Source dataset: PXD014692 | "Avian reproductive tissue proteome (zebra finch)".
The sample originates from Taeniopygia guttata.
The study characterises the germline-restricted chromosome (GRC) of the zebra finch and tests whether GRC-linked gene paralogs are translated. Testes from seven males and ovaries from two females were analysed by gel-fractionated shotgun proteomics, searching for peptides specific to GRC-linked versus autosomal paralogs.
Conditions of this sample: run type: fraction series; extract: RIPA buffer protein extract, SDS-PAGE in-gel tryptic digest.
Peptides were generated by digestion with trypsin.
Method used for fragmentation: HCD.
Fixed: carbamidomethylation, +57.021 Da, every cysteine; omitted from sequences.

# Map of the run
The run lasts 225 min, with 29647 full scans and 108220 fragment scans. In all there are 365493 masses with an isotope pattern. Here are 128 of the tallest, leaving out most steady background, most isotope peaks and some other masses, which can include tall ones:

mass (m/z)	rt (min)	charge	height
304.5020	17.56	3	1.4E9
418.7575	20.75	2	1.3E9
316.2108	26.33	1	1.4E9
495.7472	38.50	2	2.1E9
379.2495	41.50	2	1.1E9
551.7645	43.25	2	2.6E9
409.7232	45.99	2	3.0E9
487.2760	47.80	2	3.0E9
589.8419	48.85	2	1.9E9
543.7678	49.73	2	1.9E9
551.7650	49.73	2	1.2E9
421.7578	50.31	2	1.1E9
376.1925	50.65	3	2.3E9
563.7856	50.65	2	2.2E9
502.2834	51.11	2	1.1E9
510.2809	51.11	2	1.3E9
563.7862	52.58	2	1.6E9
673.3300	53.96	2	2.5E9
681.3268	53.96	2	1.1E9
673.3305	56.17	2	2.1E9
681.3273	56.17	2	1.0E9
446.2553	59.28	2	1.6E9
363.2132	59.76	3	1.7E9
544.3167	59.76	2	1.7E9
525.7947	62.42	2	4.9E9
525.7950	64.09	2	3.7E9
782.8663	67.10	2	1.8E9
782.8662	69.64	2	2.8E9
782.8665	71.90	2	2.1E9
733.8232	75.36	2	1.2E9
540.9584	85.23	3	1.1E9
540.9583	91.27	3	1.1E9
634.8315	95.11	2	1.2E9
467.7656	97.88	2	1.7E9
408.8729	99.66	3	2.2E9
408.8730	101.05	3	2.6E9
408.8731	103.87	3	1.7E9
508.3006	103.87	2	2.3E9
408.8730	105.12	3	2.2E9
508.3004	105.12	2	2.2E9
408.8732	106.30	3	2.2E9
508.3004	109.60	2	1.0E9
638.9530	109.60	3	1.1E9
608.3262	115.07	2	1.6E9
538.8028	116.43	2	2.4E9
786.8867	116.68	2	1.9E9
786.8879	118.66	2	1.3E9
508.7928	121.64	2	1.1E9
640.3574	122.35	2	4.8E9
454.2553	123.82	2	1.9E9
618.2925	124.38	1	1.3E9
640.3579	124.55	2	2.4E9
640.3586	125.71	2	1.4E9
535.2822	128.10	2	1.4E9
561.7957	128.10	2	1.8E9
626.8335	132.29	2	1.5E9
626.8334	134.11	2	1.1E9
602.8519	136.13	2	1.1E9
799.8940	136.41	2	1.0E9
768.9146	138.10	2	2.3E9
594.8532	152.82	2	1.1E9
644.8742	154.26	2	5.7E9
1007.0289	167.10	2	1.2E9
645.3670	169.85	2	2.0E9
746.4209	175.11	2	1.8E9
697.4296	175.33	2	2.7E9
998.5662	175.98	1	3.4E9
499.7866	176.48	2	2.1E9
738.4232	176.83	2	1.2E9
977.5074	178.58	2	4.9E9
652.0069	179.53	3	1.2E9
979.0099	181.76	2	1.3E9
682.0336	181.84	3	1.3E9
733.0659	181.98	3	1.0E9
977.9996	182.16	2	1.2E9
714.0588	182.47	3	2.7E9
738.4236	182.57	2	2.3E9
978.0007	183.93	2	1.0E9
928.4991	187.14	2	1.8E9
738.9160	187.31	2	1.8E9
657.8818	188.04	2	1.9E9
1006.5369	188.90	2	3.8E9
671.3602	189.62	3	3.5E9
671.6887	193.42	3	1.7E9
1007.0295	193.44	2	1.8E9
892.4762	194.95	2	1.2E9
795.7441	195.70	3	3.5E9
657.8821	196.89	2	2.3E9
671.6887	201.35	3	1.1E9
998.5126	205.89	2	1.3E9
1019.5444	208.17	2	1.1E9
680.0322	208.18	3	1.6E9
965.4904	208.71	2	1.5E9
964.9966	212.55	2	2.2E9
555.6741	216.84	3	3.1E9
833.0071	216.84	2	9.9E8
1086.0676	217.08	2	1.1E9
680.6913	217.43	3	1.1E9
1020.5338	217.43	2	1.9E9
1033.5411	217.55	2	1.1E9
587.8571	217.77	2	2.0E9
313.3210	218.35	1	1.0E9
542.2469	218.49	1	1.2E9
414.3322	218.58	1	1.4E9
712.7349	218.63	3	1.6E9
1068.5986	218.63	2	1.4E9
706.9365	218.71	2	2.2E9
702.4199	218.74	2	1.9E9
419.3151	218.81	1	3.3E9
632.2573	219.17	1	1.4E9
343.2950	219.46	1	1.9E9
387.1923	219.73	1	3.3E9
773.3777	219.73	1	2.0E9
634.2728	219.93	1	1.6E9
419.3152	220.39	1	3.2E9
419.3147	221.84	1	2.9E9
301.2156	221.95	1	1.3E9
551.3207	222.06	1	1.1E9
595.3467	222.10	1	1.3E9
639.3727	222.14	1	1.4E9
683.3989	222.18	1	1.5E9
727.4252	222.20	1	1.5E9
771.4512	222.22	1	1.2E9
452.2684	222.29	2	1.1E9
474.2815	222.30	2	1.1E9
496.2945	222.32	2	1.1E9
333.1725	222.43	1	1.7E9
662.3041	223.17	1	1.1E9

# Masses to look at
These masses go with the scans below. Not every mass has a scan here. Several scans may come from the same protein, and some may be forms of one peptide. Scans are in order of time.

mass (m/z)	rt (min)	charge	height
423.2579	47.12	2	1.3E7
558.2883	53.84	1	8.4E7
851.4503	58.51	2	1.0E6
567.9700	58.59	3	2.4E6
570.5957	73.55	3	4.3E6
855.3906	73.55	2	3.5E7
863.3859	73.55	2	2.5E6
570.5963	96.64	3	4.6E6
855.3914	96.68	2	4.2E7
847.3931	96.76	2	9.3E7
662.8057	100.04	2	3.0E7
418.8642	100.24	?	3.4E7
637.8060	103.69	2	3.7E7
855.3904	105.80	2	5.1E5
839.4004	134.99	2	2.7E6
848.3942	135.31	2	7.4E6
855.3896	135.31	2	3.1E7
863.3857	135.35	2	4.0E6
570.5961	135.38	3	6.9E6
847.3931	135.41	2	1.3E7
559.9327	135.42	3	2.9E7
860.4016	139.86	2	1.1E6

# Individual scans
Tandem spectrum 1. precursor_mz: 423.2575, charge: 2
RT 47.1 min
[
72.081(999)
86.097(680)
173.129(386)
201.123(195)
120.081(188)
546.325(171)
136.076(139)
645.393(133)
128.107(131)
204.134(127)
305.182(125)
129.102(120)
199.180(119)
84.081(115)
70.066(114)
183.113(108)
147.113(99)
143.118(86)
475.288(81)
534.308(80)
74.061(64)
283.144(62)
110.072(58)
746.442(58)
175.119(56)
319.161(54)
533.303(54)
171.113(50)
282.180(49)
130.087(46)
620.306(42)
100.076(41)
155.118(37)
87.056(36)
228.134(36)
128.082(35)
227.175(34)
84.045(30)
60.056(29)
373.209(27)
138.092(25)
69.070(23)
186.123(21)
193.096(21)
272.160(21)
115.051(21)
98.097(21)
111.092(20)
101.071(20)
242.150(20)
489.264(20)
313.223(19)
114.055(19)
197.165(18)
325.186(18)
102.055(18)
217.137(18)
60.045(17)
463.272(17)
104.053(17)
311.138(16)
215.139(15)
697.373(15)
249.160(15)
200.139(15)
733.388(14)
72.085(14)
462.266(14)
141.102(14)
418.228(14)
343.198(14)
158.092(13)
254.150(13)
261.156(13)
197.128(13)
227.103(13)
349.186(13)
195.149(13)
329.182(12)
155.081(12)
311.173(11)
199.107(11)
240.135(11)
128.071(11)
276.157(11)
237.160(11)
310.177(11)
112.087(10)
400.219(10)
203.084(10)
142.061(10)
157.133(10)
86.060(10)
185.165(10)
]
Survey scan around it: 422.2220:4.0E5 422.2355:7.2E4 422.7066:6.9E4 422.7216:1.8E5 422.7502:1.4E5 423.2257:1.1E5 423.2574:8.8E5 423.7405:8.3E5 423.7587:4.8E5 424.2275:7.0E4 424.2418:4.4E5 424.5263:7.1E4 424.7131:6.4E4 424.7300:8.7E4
Explained peaks:
y1 +K	147.11
y2 +G	204.13
y3 +T	305.18
y5 +GL	475.29
y6 +A	546.33
y7 +V	645.39
y8 +T	746.44
b2 +VT	201.12
y1-H2O	129.10
y1-NH3	130.09
y2-H2O	186.12
b2-H2O	183.11
b3-H2O	282.18
a2	173.13
int(VA-CO)	143.12
int(VA)	171.11
int(LT-H2O)	197.13
int(LT)	215.14
int(VAG)	228.13
int(AGL)	242.15
int(TVA-H2O)	254.15
int(TVA)	272.16
int(TVAG)	329.18
int(AGLT)	343.20
Imm-V	72.08
Imm-T	74.06
Imm-K-NH3	84.08
Imm-L/I	86.10
Best hit: VTVAGLTGK (very high)
From: protein deglycase (PARK7, B5G3Z6)

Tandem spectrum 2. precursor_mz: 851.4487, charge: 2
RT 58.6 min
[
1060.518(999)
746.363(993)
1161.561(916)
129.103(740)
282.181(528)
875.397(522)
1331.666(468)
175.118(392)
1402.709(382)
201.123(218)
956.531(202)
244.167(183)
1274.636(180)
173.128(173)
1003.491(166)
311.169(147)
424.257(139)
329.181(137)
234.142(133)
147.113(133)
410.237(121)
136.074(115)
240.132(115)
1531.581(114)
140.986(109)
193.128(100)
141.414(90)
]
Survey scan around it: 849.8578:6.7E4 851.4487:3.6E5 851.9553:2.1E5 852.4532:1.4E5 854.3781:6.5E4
Against scan 1, this peptide measures about 856.38 Da heavier. Shared peaks include that scan's b2. Shifted by that mass: scan 1's y1 to 1003.49 (y8 here), y2 to 1060.52 (y9 here), y3 to 1161.56 (y10 here), y5 to 1331.67 (y12 here), y6 to 1402.71 (y13 here).
Explained peaks:
y1 +R	175.12
y6	746.36
y7 +E	875.40
y8 +K	1003.49
y9 +G	1060.52
y10 +T	1161.56
y11 +L	1274.64
y12 +G	1331.67
y13 +A	1402.71
b2 +VT	201.12
b10	956.53
b3-H2O	282.18
b5-H2O	410.24
a2	173.13
int(TVAG)	329.18
Best hit: VTVAGLTGKEPVQCSR (very high)
From: protein deglycase (PARK7, B5G3Z6)

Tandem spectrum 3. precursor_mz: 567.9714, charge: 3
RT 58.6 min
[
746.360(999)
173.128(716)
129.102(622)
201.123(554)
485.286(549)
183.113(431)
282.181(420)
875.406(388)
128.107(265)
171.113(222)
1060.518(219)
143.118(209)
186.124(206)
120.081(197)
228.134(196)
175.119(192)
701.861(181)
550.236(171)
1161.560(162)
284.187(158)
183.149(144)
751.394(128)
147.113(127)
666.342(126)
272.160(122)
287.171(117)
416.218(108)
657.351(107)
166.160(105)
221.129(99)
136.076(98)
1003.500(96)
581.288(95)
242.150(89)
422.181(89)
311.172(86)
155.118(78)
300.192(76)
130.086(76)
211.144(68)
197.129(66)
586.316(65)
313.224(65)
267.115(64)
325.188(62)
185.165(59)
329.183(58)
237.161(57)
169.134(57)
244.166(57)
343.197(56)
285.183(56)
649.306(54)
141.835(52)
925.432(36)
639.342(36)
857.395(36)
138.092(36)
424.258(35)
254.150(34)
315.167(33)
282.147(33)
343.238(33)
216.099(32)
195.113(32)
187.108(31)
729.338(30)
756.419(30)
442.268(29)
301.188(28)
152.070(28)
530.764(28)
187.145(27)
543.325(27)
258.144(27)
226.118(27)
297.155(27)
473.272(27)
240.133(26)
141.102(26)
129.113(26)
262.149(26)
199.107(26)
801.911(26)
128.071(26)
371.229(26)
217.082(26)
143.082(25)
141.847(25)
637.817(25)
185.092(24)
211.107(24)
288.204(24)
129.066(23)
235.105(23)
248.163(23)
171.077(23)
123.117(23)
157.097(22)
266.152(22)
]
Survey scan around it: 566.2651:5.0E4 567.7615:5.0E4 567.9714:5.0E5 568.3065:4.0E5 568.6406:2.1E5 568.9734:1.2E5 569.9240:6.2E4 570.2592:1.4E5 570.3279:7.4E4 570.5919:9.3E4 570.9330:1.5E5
Same neutral mass as scan 2, at another charge and at about the same time. Shared peaks include scan 2's b2, y1, y6, y7, y8, y9 and y10.
Explained peaks:
y1 +R	175.12
y2 +S	262.15
y3 +C	422.18
y4 +Q	550.24
y5 +V	649.31
y6 +P	746.36
y7 +E	875.41
y8 +K	1003.50
y9 +G	1060.52
y9^2+	530.76
y10 +T	1161.56
y10^2+	581.29
y12^2+ +GL	666.34
y13^2+ +A	701.86
y14^2+ +V	751.39
y15^2+ +T	801.91
b2 +VT	201.12
b3 +V	300.19
b4 +A	371.23
y6-NH3	729.34
y7-H2O	857.40
b2-H2O	183.11
b3-H2O	282.18
a2	173.13
int(AG)	129.07
int(VA-CO)	143.12
int(PV-CO)	169.13
int(VA)	171.11
int(GK)	186.12
int(PV)	197.13
int(VQ)	228.13
int(KE-H2O)	240.13
int(AGL)	242.15
int(TVA-H2O)	254.15
int(KE)	258.14
int(TVA)	272.16
int(TGK)	287.17
int(GKE-H2O)	297.16
int(GKE)	315.17
int(PVQ)	325.19
int(TVAG)	329.18
int(AGLT)	343.20
Imm-R	129.11
Best hit: VTVAGLTGKEPVQCSR (very high)
From: protein deglycase (PARK7, B5G3Z6)

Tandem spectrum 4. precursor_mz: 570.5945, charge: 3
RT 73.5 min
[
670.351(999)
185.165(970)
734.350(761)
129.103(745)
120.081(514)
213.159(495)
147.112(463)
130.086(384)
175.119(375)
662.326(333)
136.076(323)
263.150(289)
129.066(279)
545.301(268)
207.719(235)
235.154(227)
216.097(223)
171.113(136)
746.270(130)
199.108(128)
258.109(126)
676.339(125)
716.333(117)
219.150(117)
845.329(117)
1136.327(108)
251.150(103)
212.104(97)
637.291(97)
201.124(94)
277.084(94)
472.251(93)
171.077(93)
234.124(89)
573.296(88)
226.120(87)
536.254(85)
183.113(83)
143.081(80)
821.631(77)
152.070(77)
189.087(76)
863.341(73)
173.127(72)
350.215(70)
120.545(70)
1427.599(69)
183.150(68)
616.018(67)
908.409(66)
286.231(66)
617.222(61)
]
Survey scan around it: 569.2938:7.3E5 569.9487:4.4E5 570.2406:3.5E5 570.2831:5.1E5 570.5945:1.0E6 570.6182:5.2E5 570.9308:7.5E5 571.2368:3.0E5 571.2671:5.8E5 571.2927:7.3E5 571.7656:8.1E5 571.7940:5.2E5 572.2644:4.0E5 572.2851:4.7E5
Explained peaks:
y1 +R	175.12
y4 +DVM[Oxidation]	536.25
y5 +T	637.29
y6 +P	734.35
y11^2+	662.33
b2 +GA	129.07
b3 +E	258.11
b8	863.34
y4-CH4SO	472.25
y5-CH4SO	573.30
y6-CH4SO	670.35
y6-H2O	716.33
b7-H2O	746.27
b8-H2O	845.33
Best hit: GAEEM[Oxidation]ETVIPTDVM[Oxidation]R (very high)
From: protein deglycase (PARK7, B5G3Z6)

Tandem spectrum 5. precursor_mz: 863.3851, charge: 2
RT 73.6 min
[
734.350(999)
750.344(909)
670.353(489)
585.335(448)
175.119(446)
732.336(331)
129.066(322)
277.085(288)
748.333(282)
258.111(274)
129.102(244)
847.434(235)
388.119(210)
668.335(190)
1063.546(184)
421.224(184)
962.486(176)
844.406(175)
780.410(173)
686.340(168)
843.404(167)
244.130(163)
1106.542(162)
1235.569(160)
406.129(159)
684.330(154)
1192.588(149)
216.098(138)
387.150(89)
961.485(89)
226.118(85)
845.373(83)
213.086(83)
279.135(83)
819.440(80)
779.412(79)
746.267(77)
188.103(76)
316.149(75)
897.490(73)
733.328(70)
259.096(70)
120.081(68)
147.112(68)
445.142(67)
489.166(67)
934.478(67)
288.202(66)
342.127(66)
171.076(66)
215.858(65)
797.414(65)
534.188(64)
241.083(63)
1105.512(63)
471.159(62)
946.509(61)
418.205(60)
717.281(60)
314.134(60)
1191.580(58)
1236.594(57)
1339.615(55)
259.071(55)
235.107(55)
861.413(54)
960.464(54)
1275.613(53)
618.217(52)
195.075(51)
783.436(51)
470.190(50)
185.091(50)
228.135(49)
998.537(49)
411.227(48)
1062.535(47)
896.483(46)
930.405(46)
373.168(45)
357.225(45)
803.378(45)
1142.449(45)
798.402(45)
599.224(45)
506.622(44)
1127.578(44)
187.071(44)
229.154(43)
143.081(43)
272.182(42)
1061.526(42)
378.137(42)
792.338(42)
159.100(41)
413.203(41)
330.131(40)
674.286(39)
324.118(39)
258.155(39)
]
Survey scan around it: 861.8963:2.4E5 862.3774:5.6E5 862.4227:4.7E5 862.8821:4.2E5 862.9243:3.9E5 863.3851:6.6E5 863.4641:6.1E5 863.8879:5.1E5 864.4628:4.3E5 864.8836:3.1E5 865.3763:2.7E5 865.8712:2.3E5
Relative to scan 4, the neutral mass is about 15.99 Da heavier. The peaks in common include scan 4's b2, b3 and y1. Shifted by that mass: scan 4's y6 to 750.34.
Explained peaks:
y1 +R	175.12
y6	750.34
y8 +VI	962.49
y9 +T	1063.55
y10 +E	1192.59
y11 +M[Oxidation]	1339.62
b2 +GA	129.07
b3 +E	258.11
b4 +E	387.15
b5 +M[Oxidation]	534.19
y6-H2O	732.34
y6-NH3	733.33
b5-CH4SO	470.19
b7-H2O	746.27
int(PTD)	314.13
int(TDV)	316.15
int(AEE)	330.13
int(EEM[Oxidation]-H2O)	388.12
int(EEM[Oxidation])	406.13
int(PTDV)	413.20
Best hit: GAEEM[Oxidation]ETVIPTDVM[Dioxidation]R (high)
From: protein deglycase (PARK7, B5G3Z6)

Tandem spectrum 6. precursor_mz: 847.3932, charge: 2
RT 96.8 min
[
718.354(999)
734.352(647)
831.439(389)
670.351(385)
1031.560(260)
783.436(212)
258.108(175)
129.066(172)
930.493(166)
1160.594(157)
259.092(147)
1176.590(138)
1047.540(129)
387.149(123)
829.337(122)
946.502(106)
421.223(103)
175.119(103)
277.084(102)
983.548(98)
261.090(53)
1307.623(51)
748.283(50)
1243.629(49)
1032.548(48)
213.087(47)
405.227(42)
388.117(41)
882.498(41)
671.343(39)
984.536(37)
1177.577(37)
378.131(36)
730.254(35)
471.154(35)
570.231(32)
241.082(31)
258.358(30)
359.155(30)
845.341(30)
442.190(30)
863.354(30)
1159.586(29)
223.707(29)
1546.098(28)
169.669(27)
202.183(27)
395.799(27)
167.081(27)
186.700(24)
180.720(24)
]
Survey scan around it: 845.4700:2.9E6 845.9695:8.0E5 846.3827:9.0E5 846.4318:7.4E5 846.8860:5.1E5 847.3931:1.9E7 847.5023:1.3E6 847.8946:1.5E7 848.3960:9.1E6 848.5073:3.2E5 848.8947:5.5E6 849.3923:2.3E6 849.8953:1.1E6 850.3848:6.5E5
Against scan 4, this peptide measures about 15.99 Da lighter. The peaks in common include scan 4's b2, b3 and y1. Moved by the same mass: scan 4's y6 to 718.35.
Explained peaks:
y1 +R	175.12
y3 +VM	405.23
y6 +PTD	718.35
y7 +I	831.44
y9 +TV	1031.56
y10 +E	1160.59
y11 +M[Oxidation]	1307.62
b2 +GA	129.07
b3 +E	258.11
b4 +E	387.15
y11-CH4SO	1243.63
b8-H2O	845.34
a4	359.16
int(EE-H2O)	241.08
int(EE)	259.09
int(EM[Oxidation])	277.08
int(M[Oxidation]ET)	378.13
Best hit: GAEEM[Oxidation]ETVIPTDVMR (very high)
From: protein deglycase (PARK7, B5G3Z6)

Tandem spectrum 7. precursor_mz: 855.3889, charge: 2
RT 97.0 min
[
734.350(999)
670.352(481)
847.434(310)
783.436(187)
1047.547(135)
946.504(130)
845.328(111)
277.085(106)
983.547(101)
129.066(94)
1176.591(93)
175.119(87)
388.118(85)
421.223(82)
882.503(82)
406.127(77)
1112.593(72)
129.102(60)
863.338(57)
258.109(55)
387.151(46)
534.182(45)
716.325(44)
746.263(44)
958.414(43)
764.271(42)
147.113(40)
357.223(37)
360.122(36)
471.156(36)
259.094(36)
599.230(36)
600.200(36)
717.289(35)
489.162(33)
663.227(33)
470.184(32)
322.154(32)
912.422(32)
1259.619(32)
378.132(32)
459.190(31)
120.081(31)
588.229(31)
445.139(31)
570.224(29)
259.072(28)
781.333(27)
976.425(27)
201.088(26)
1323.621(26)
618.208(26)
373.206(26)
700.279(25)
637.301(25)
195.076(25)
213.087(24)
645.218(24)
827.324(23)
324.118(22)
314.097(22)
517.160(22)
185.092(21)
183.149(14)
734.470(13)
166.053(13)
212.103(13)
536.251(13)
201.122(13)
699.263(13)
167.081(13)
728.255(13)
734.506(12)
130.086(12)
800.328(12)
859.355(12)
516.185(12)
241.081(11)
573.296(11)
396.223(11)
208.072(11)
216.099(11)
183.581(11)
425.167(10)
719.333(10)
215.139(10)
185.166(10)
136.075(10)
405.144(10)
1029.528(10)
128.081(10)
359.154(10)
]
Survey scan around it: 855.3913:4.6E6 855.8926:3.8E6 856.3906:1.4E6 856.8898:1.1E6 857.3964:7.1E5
The same neutral mass as scan 4, at another charge, but 23 min later. Recurring here: scan 4's b2, b3, b8, y1, y4, y5 and y6.
Explained peaks:
y1 +R	175.12
y2 +M[Oxidation]	322.15
y3 +V	421.22
y4 +D	536.25
y5 +T	637.30
y6 +P	734.35
y7 +I	847.43
y8 +V	946.50
y9 +T	1047.55
y10 +E	1176.59
y11 +M[Oxidation]	1323.62
b2 +GA	129.07
b3 +E	258.11
b4 +E	387.15
b5 +M[Oxidation]	534.18
b6 +E	663.23
b7 +T	764.27
b8 +V	863.34
b9 +I	976.43
y3-CH4SO	357.22
y5-CH4SO	573.30
y6-CH4SO	670.35
y7-CH4SO	783.44
y8-CH4SO	882.50
y9-CH4SO	983.55
y9-H2O	1029.53
y10-CH4SO	1112.59
b5-CH4SO	470.18
b6-CH4SO	599.23
b6-H2O	645.22
b7-CH4SO	700.28
b7-H2O	746.26
b8-H2O	845.33
b9-H2O	958.41
a4	359.15
int(AE)	201.09
int(TV)	201.12
int(EE-H2O)	241.08
int(EE)	259.09
int(EM[Oxidation])	277.09
int(M[Oxidation]ET-H2O)	360.12
int(M[Oxidation]ET)	378.13
int(EEM[Oxidation]-H2O)	388.12
int(EEM[Oxidation])	406.13
Best hit: GAEEM[Oxidation]ETVIPTDVM[Oxidation]R (very high)
From: protein deglycase (PARK7, B5G3Z6)

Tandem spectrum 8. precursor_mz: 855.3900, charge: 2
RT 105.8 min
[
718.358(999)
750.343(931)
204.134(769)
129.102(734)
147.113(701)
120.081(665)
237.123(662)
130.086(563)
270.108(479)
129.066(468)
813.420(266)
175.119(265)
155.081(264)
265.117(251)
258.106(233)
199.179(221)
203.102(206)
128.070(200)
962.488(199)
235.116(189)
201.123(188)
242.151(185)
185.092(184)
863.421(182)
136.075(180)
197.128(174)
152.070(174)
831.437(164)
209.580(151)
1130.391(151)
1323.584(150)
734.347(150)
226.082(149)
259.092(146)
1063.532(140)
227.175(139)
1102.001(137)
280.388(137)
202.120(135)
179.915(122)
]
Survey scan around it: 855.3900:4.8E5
The same precursor as scan 7, but 9 min later. A modification may sit on another residue here, which would move the fragments between the two sites. Recurring here: that scan's b2, b3 and y1.
Explained peaks:
y1 +R	175.12
y6	750.34
y7 +I	863.42
y8 +V	962.49
y9 +T	1063.53
b2 +GA	129.07
b3 +E	258.11
Best hit: GAEEMETVIP[Oxidation]TDVM[Oxidation]R (moderate)
From: protein deglycase (PARK7, B5G3Z6), if the peptide is right

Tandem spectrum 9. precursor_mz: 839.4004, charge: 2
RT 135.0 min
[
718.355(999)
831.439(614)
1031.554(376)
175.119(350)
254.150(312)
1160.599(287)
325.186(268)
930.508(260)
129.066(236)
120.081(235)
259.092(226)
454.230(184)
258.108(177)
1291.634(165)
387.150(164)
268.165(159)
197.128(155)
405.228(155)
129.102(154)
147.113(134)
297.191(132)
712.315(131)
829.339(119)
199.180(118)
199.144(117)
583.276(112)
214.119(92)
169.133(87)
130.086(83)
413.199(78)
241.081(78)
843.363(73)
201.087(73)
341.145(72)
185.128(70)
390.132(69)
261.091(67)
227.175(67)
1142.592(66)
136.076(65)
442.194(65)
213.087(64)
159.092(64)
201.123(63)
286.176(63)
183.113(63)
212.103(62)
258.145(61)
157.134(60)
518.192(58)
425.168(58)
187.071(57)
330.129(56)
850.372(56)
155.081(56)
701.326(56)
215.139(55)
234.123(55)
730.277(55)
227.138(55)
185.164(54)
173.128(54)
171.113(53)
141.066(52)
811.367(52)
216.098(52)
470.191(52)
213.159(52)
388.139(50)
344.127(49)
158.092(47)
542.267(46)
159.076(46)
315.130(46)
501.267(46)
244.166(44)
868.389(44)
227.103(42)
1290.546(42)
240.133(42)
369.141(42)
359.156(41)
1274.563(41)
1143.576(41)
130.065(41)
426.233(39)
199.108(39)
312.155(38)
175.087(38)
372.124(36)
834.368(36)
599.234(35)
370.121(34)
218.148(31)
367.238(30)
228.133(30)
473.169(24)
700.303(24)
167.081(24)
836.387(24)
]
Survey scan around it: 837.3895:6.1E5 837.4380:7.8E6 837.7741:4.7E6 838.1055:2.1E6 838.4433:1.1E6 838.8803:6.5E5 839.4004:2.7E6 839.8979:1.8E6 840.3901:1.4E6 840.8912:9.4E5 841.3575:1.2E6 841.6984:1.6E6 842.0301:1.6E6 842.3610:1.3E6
Against scan 6, the neutral mass is about 15.99 Da lighter. The peaks in common include that scan's b3, b4, y1, y3, y6, y7, y9 and y10. Shifted by that mass: scan 6's y11 to 1291.63.
Explained peaks:
y1 +R	175.12
y3 +VM	405.23
y6 +PTD	718.36
y7 +I	831.44
y8 +V	930.51
y9 +T	1031.55
y10 +E	1160.60
y11 +M	1291.63
b2 +GA	129.07
b3 +E	258.11
b4 +E	387.15
b5 +M	518.19
y1-NH3	158.09
y6-NH3	701.33
y10-H2O	1142.59
y10-NH3	1143.58
b4-H2O	369.14
b7-H2O	730.28
b8-H2O	829.34
a4	359.16
int(PT-CO)	171.11
int(TV-CO)	173.13
int(TV-H2O)	183.11
int(VI-CO)	185.16
int(PT)	199.11
int(AE)	201.09
int(TV)	201.12
int(VI)	213.16
int(EE-H2O)	241.08
int(EE)	259.09
int(EM)	261.09
int(AEE)	330.13
int(EEM-H2O)	372.12
int(EEM)	390.13
Best hit: GAEEMETVIPTDVMR (high)
From: protein deglycase (PARK7, B5G3Z6)

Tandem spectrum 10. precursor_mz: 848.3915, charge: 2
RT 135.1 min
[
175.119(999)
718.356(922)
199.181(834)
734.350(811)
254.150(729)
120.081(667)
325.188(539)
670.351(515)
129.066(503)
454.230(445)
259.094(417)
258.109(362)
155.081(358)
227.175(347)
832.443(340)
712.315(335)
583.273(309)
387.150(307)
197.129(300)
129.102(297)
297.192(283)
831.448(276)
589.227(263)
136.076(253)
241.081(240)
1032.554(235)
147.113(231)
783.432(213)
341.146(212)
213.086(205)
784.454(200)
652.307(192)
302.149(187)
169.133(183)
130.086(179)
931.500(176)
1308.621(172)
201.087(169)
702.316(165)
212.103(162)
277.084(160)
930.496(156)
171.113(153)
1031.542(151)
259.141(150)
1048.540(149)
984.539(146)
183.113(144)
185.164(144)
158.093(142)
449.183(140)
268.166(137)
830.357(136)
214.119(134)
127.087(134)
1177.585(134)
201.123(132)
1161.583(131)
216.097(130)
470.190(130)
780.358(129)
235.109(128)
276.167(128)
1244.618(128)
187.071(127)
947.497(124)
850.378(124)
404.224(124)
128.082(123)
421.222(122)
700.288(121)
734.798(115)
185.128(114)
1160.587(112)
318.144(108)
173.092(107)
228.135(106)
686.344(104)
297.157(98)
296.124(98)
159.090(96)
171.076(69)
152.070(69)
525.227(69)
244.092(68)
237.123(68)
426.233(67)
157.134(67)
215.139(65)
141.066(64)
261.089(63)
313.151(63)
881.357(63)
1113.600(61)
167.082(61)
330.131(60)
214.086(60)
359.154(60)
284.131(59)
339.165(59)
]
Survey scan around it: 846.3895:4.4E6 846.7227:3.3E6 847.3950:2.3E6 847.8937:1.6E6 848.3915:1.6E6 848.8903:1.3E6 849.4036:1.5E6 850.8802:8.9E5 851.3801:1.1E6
Explained peaks:
y1 +R	175.12
y6	718.36
y7 +I	831.45
y8 +V	930.50
y9 +T	1031.54
y10 +E	1160.59
b2 +GA	129.07
b3 +E	258.11
b4 +E	387.15
y1-NH3	158.09
b5-CH4SO	470.19
a4	359.15
y8 isotope	931.50
y9 isotope	1032.55
y10 isotope	1161.58
Best hit: GAEEM[Oxidation]ETVIPTDVMR isolated at M+2 (very low)
From: protein deglycase (PARK7, B5G3Z6), if the peptide is right

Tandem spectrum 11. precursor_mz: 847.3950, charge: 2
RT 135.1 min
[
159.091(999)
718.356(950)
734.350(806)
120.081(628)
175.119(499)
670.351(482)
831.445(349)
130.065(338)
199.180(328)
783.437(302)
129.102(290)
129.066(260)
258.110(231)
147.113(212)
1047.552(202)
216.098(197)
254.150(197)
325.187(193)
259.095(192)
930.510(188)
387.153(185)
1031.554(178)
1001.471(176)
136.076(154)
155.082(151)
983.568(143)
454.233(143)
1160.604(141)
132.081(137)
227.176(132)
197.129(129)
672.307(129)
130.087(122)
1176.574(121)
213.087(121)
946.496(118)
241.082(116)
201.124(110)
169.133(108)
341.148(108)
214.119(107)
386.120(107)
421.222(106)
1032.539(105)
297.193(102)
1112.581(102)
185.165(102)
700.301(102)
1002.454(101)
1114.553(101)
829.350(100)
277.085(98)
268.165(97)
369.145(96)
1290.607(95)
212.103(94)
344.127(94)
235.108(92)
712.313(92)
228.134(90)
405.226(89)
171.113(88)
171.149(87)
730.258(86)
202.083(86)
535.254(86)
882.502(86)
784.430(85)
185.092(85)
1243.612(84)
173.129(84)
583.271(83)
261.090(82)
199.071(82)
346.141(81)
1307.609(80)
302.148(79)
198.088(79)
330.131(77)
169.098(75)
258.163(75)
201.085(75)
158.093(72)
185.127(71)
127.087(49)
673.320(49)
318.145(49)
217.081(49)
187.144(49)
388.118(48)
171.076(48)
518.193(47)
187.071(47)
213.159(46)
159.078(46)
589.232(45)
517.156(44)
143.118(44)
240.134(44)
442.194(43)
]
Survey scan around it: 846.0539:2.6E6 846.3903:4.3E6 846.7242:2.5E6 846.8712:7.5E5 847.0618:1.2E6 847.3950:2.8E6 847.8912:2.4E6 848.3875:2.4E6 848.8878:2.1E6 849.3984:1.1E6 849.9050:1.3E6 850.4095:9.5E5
The same precursor as scan 6, but 38 min later. Recurring here: scan 6's b3, b4, y1, y3, y6, y7, y9 and y10.
Explained peaks:
y1 +R	175.12
y3 +VM	405.23
y6 +PTD	718.36
y7 +I	831.45
y8 +V	930.51
y9 +T	1031.55
y10 +E	1160.60
b2 +GA	129.07
b3 +E	258.11
b4 +E	387.15
y1-NH3	158.09
y11-NH3	1290.61
b4-H2O	369.15
int(AEE)	330.13
int(DVM)	346.14
Best hit: GAEEM[Oxidation]ETVIPTDVMR (very high)
From: protein deglycase (PARK7, B5G3Z6)

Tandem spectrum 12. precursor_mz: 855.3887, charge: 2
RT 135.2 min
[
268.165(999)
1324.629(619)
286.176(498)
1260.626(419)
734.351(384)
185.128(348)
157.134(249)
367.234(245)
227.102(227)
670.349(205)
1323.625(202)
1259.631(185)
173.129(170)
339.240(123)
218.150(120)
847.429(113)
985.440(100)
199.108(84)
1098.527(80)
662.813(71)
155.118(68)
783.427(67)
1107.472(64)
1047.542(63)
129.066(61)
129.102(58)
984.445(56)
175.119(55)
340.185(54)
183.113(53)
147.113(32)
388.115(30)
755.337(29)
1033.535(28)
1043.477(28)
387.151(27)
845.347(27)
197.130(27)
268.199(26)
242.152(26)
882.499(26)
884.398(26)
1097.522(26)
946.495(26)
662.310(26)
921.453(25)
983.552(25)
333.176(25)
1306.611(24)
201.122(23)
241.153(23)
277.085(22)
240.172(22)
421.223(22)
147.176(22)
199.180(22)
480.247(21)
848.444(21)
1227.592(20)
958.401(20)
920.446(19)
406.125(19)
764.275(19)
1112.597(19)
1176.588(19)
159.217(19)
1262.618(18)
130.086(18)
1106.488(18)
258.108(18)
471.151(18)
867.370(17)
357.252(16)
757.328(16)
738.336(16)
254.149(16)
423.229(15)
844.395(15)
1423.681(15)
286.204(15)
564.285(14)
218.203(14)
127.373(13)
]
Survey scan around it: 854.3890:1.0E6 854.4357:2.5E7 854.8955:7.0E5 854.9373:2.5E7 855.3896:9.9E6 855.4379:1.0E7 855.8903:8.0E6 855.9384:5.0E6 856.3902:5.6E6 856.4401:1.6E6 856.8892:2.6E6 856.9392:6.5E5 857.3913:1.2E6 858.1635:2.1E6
The same precursor as scan 7, but 38 min later. Shared peaks include that scan's y1, y3, y6, y7, y8, y9, y10 and y11.
Explained peaks:
y1 +R	175.12
y3 +VM[Oxidation]	421.22
y6 +PTD	734.35
y7 +I	847.43
y8 +V	946.50
y9 +T	1047.54
y10 +E	1176.59
y11 +M[Oxidation]	1323.63
y11^2+	662.31
b2 +GA	129.07
b3 +E	258.11
b4 +E	387.15
b7 +M[Oxidation]ET	764.28
y6-CH4SO	670.35
y8-CH4SO	882.50
y9-CH4SO	983.55
y10-CH4SO	1112.60
y11-CH4SO	1259.63
y11-NH3	1306.61
b8-H2O	845.35
b9-H2O	958.40
b13-CH4SO	1324.63
Best hit: GAEEM[Oxidation]ETVIPTDVM[Oxidation]R (very high)
From: protein deglycase (PARK7, B5G3Z6)
Probably co-isolated: ALTVPELTQQM[Oxidation]FDAK, 2+, precursor 854.43. Ions: y1 147.11, b2 185.13, y2 218.15, b3 286.18, y3 333.18, y4 480.25, y6 755.34, y8 984.45, y9 1097.52

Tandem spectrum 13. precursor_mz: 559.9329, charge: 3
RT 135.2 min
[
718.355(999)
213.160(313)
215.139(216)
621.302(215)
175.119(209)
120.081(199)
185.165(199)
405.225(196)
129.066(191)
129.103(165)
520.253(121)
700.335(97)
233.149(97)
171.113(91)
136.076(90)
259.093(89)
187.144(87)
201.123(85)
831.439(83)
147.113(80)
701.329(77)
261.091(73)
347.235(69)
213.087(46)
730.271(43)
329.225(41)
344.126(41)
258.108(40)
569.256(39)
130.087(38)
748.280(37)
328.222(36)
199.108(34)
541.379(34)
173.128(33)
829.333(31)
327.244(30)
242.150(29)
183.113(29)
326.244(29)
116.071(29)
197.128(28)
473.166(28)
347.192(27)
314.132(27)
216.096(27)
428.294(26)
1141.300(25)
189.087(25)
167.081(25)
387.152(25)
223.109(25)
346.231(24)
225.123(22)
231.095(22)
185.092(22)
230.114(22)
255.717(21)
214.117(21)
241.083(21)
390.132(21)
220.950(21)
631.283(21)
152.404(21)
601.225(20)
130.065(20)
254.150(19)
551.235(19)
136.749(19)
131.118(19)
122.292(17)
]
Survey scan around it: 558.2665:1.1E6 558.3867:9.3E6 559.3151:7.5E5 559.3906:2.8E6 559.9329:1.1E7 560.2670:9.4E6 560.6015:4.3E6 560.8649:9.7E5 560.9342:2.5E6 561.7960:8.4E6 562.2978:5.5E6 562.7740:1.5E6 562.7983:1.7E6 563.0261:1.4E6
Same neutral mass as scan 9, at another charge and at about the same time. The peaks in common include scan 9's b2, b3, b4, y1, y3, y6 and y7.
Explained peaks:
y1 +R	175.12
y3 +VM	405.23
y4 +D	520.25
y5 +T	621.30
y6 +P	718.36
y7 +I	831.44
b2 +GA	129.07
b3 +E	258.11
b4 +E	387.15
b7 +MET	748.28
y6-H2O	700.34
y6-NH3	701.33
b7-H2O	730.27
b8-H2O	829.33
a3	230.11
int(PT-CO)	171.11
int(TV-CO)	173.13
int(TV-H2O)	183.11
int(VI-CO)	185.17
int(PT)	199.11
int(TV)	201.12
int(ET-H2O)	213.09
int(VI)	213.16
int(ET)	231.10
int(EE-H2O)	241.08
int(EE)	259.09
int(EM)	261.09
int(PTD)	314.13
int(EEM)	390.13
Best hit: GAEEMETVIPTDVMR (very high)
From: protein deglycase (PARK7, B5G3Z6)

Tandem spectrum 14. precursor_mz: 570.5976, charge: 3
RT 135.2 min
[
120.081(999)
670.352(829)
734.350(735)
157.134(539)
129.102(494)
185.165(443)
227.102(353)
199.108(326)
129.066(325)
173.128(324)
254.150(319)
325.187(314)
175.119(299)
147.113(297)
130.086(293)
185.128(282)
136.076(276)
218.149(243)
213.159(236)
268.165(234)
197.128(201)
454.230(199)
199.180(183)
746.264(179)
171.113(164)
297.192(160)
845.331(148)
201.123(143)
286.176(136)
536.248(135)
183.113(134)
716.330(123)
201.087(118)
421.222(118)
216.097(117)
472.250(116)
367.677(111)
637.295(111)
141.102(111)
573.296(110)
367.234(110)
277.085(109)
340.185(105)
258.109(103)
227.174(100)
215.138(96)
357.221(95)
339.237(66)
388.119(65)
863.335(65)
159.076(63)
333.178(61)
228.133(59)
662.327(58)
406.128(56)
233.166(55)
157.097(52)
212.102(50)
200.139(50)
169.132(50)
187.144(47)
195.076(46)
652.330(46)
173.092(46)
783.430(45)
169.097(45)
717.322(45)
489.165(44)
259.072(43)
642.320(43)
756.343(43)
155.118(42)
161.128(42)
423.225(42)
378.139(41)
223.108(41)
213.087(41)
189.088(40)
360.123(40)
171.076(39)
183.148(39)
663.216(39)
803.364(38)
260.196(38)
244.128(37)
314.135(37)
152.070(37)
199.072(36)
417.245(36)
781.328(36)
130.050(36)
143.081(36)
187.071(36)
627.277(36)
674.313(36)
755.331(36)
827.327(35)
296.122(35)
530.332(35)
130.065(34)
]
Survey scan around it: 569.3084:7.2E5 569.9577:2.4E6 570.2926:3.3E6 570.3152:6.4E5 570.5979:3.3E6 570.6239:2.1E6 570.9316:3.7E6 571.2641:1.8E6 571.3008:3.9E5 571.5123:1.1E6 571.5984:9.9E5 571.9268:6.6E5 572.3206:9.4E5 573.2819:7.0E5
Same neutral mass as scan 7, at another charge, but 38 min later. Recurring here: that scan's b2, b3, b8, y1, y3, y4, y5 and y6.
Explained peaks:
y1 +R	175.12
y3 +VM[Oxidation]	421.22
y4 +D	536.25
y5 +T	637.30
y6 +P	734.35
y6^2+	367.68
y11^2+	662.33
b2 +GA	129.07
b3 +E	258.11
b8	863.34
y4-CH4SO	472.25
y5-CH4SO	573.30
y6-CH4SO	670.35
y6-H2O	716.33
y6-NH3	717.32
y7-CH4SO	783.43
b7-H2O	746.26
b8-H2O	845.33
Best hit: GAEEM[Oxidation]ETVIPTDVM[Oxidation]R (very high)
From: protein deglycase (PARK7, B5G3Z6)

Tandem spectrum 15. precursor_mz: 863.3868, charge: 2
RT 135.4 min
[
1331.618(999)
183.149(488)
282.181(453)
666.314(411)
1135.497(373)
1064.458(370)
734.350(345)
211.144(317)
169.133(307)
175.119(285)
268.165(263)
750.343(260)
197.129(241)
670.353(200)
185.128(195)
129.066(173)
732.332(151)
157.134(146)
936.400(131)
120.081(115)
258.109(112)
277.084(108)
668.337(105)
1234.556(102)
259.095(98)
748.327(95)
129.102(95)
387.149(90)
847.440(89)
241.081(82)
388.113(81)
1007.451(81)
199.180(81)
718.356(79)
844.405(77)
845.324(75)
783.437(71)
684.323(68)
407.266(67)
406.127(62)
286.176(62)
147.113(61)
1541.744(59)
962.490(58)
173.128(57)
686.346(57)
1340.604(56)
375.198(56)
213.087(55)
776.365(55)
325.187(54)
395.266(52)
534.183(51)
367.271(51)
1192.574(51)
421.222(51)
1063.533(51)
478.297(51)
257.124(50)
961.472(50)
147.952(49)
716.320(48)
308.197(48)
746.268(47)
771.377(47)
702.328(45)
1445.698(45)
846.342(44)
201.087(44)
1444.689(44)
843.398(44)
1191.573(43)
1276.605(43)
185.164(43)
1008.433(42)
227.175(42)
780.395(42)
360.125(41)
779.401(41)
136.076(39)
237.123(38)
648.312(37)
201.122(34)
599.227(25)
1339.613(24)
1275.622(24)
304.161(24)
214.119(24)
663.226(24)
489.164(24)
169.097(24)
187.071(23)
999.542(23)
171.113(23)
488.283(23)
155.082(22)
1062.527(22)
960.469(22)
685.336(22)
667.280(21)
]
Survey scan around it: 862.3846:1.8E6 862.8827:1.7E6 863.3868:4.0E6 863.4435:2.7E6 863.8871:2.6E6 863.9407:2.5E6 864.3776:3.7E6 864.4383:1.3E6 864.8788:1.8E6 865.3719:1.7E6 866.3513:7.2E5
Explained peaks:
y1 +R	175.12
y6	750.34
y8 +VI	962.49
y9 +T	1063.53
y10 +E	1192.57
y11 +M[Oxidation]	1339.61
b2 +GA	129.07
b3 +E	258.11
b4 +E	387.15
b5 +M[Oxidation]	534.18
b6 +E	663.23
y6-H2O	732.33
y11-CH4SO	1275.62
b6-CH4SO	599.23
b7-H2O	746.27
b8-H2O	845.32
Best hit: GAEEM[Oxidation]ETVIPTDVM[Dioxidation]R (low)
From: protein deglycase (PARK7, B5G3Z6), if the peptide is right

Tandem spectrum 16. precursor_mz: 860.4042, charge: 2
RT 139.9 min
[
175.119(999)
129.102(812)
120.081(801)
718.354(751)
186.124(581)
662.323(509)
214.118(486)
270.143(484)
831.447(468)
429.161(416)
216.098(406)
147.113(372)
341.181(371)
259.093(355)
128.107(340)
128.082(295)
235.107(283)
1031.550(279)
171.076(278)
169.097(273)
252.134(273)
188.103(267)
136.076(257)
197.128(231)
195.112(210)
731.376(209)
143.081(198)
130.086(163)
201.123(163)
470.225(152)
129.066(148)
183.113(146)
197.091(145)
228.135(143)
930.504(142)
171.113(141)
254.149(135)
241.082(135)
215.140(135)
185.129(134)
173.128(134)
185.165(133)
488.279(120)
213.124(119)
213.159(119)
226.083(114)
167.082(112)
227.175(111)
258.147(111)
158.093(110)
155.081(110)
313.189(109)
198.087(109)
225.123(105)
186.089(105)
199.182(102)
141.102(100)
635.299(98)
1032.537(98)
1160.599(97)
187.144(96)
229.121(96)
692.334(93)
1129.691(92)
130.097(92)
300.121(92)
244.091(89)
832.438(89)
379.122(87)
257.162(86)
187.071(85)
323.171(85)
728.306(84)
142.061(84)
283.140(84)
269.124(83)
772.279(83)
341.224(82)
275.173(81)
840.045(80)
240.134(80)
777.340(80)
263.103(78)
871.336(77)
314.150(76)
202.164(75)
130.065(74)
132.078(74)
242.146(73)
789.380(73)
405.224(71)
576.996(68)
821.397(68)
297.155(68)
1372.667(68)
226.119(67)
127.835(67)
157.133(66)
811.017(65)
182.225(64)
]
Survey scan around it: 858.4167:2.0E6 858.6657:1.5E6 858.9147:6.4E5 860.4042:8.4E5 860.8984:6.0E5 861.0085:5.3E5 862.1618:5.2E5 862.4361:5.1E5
Against scan 9, this peptide measures about 42.01 Da heavier. Shared peaks include that scan's y1, y3, y6, y7, y8, y9 and y10. Moved by the same mass: that scan's b2 to 171.08, b3 to 300.12, b4 to 429.16.
Explained peaks:
y1 +R	175.12
y3 +VM	405.22
y6 +PTD	718.35
y7 +I	831.45
y8 +V	930.50
y9 +T	1031.55
y10 +E	1160.60
b2 +[Acetyl]-GA	171.08
b3 +E	300.12
b4 +E	429.16
y1-NH3	158.09
b7-H2O	772.28
b8-H2O	871.34
a2	143.08
Best hit: [Acetyl]-GAEEMETVIPTDVMR (high)
From: protein deglycase (PARK7, B5G3Z6)

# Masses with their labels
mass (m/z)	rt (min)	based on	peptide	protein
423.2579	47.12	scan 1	VTVAGLTGK	PARK7
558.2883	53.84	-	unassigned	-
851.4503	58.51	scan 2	VTVAGLTGKEPVQCSR	PARK7
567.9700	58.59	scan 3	VTVAGLTGKEPVQCSR	PARK7
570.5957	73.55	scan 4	GAEEM[Oxidation]ETVIPTDVM[Oxidation]R	PARK7
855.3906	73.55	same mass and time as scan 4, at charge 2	GAEEM[Oxidation]ETVIPTDVM[Oxidation]R	PARK7
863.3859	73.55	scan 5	GAEEM[Oxidation]ETVIPTDVM[Dioxidation]R	PARK7
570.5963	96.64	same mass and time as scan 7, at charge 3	GAEEM[Oxidation]ETVIPTDVM[Oxidation]R	PARK7
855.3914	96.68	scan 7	GAEEM[Oxidation]ETVIPTDVM[Oxidation]R	PARK7
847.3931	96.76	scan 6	GAEEM[Oxidation]ETVIPTDVMR	PARK7
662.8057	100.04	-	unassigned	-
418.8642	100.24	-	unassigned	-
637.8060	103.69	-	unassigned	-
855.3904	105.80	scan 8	GAEEMETVIP[Oxidation]TDVM[Oxidation]R (uncertain)	PARK7, if the peptide is right
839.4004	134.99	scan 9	GAEEMETVIPTDVMR	PARK7
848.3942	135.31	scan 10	GAEEM[Oxidation]ETVIPTDVMR isolated at M+2 (only a guess)	PARK7, if the peptide is right
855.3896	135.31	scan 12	GAEEM[Oxidation]ETVIPTDVM[Oxidation]R	PARK7
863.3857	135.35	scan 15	GAEEM[Oxidation]ETVIPTDVM[Dioxidation]R (only a guess)	PARK7, if the peptide is right
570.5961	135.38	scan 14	GAEEM[Oxidation]ETVIPTDVM[Oxidation]R	PARK7
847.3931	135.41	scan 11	GAEEM[Oxidation]ETVIPTDVMR	PARK7
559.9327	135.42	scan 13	GAEEMETVIPTDVMR	PARK7
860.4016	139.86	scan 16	[Acetyl]-GAEEMETVIPTDVMR	PARK7

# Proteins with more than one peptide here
- Scans 1, 2, 3, 4, 5, 6, 7, 9, 11, 12, 13, 14 and 16: 3 peptides of protein deglycase (PARK7, B5G3Z6). These scans cover residues 13-27 and 33-48 of its 189 residues. Scans 8, 10 and 15 may belong here too.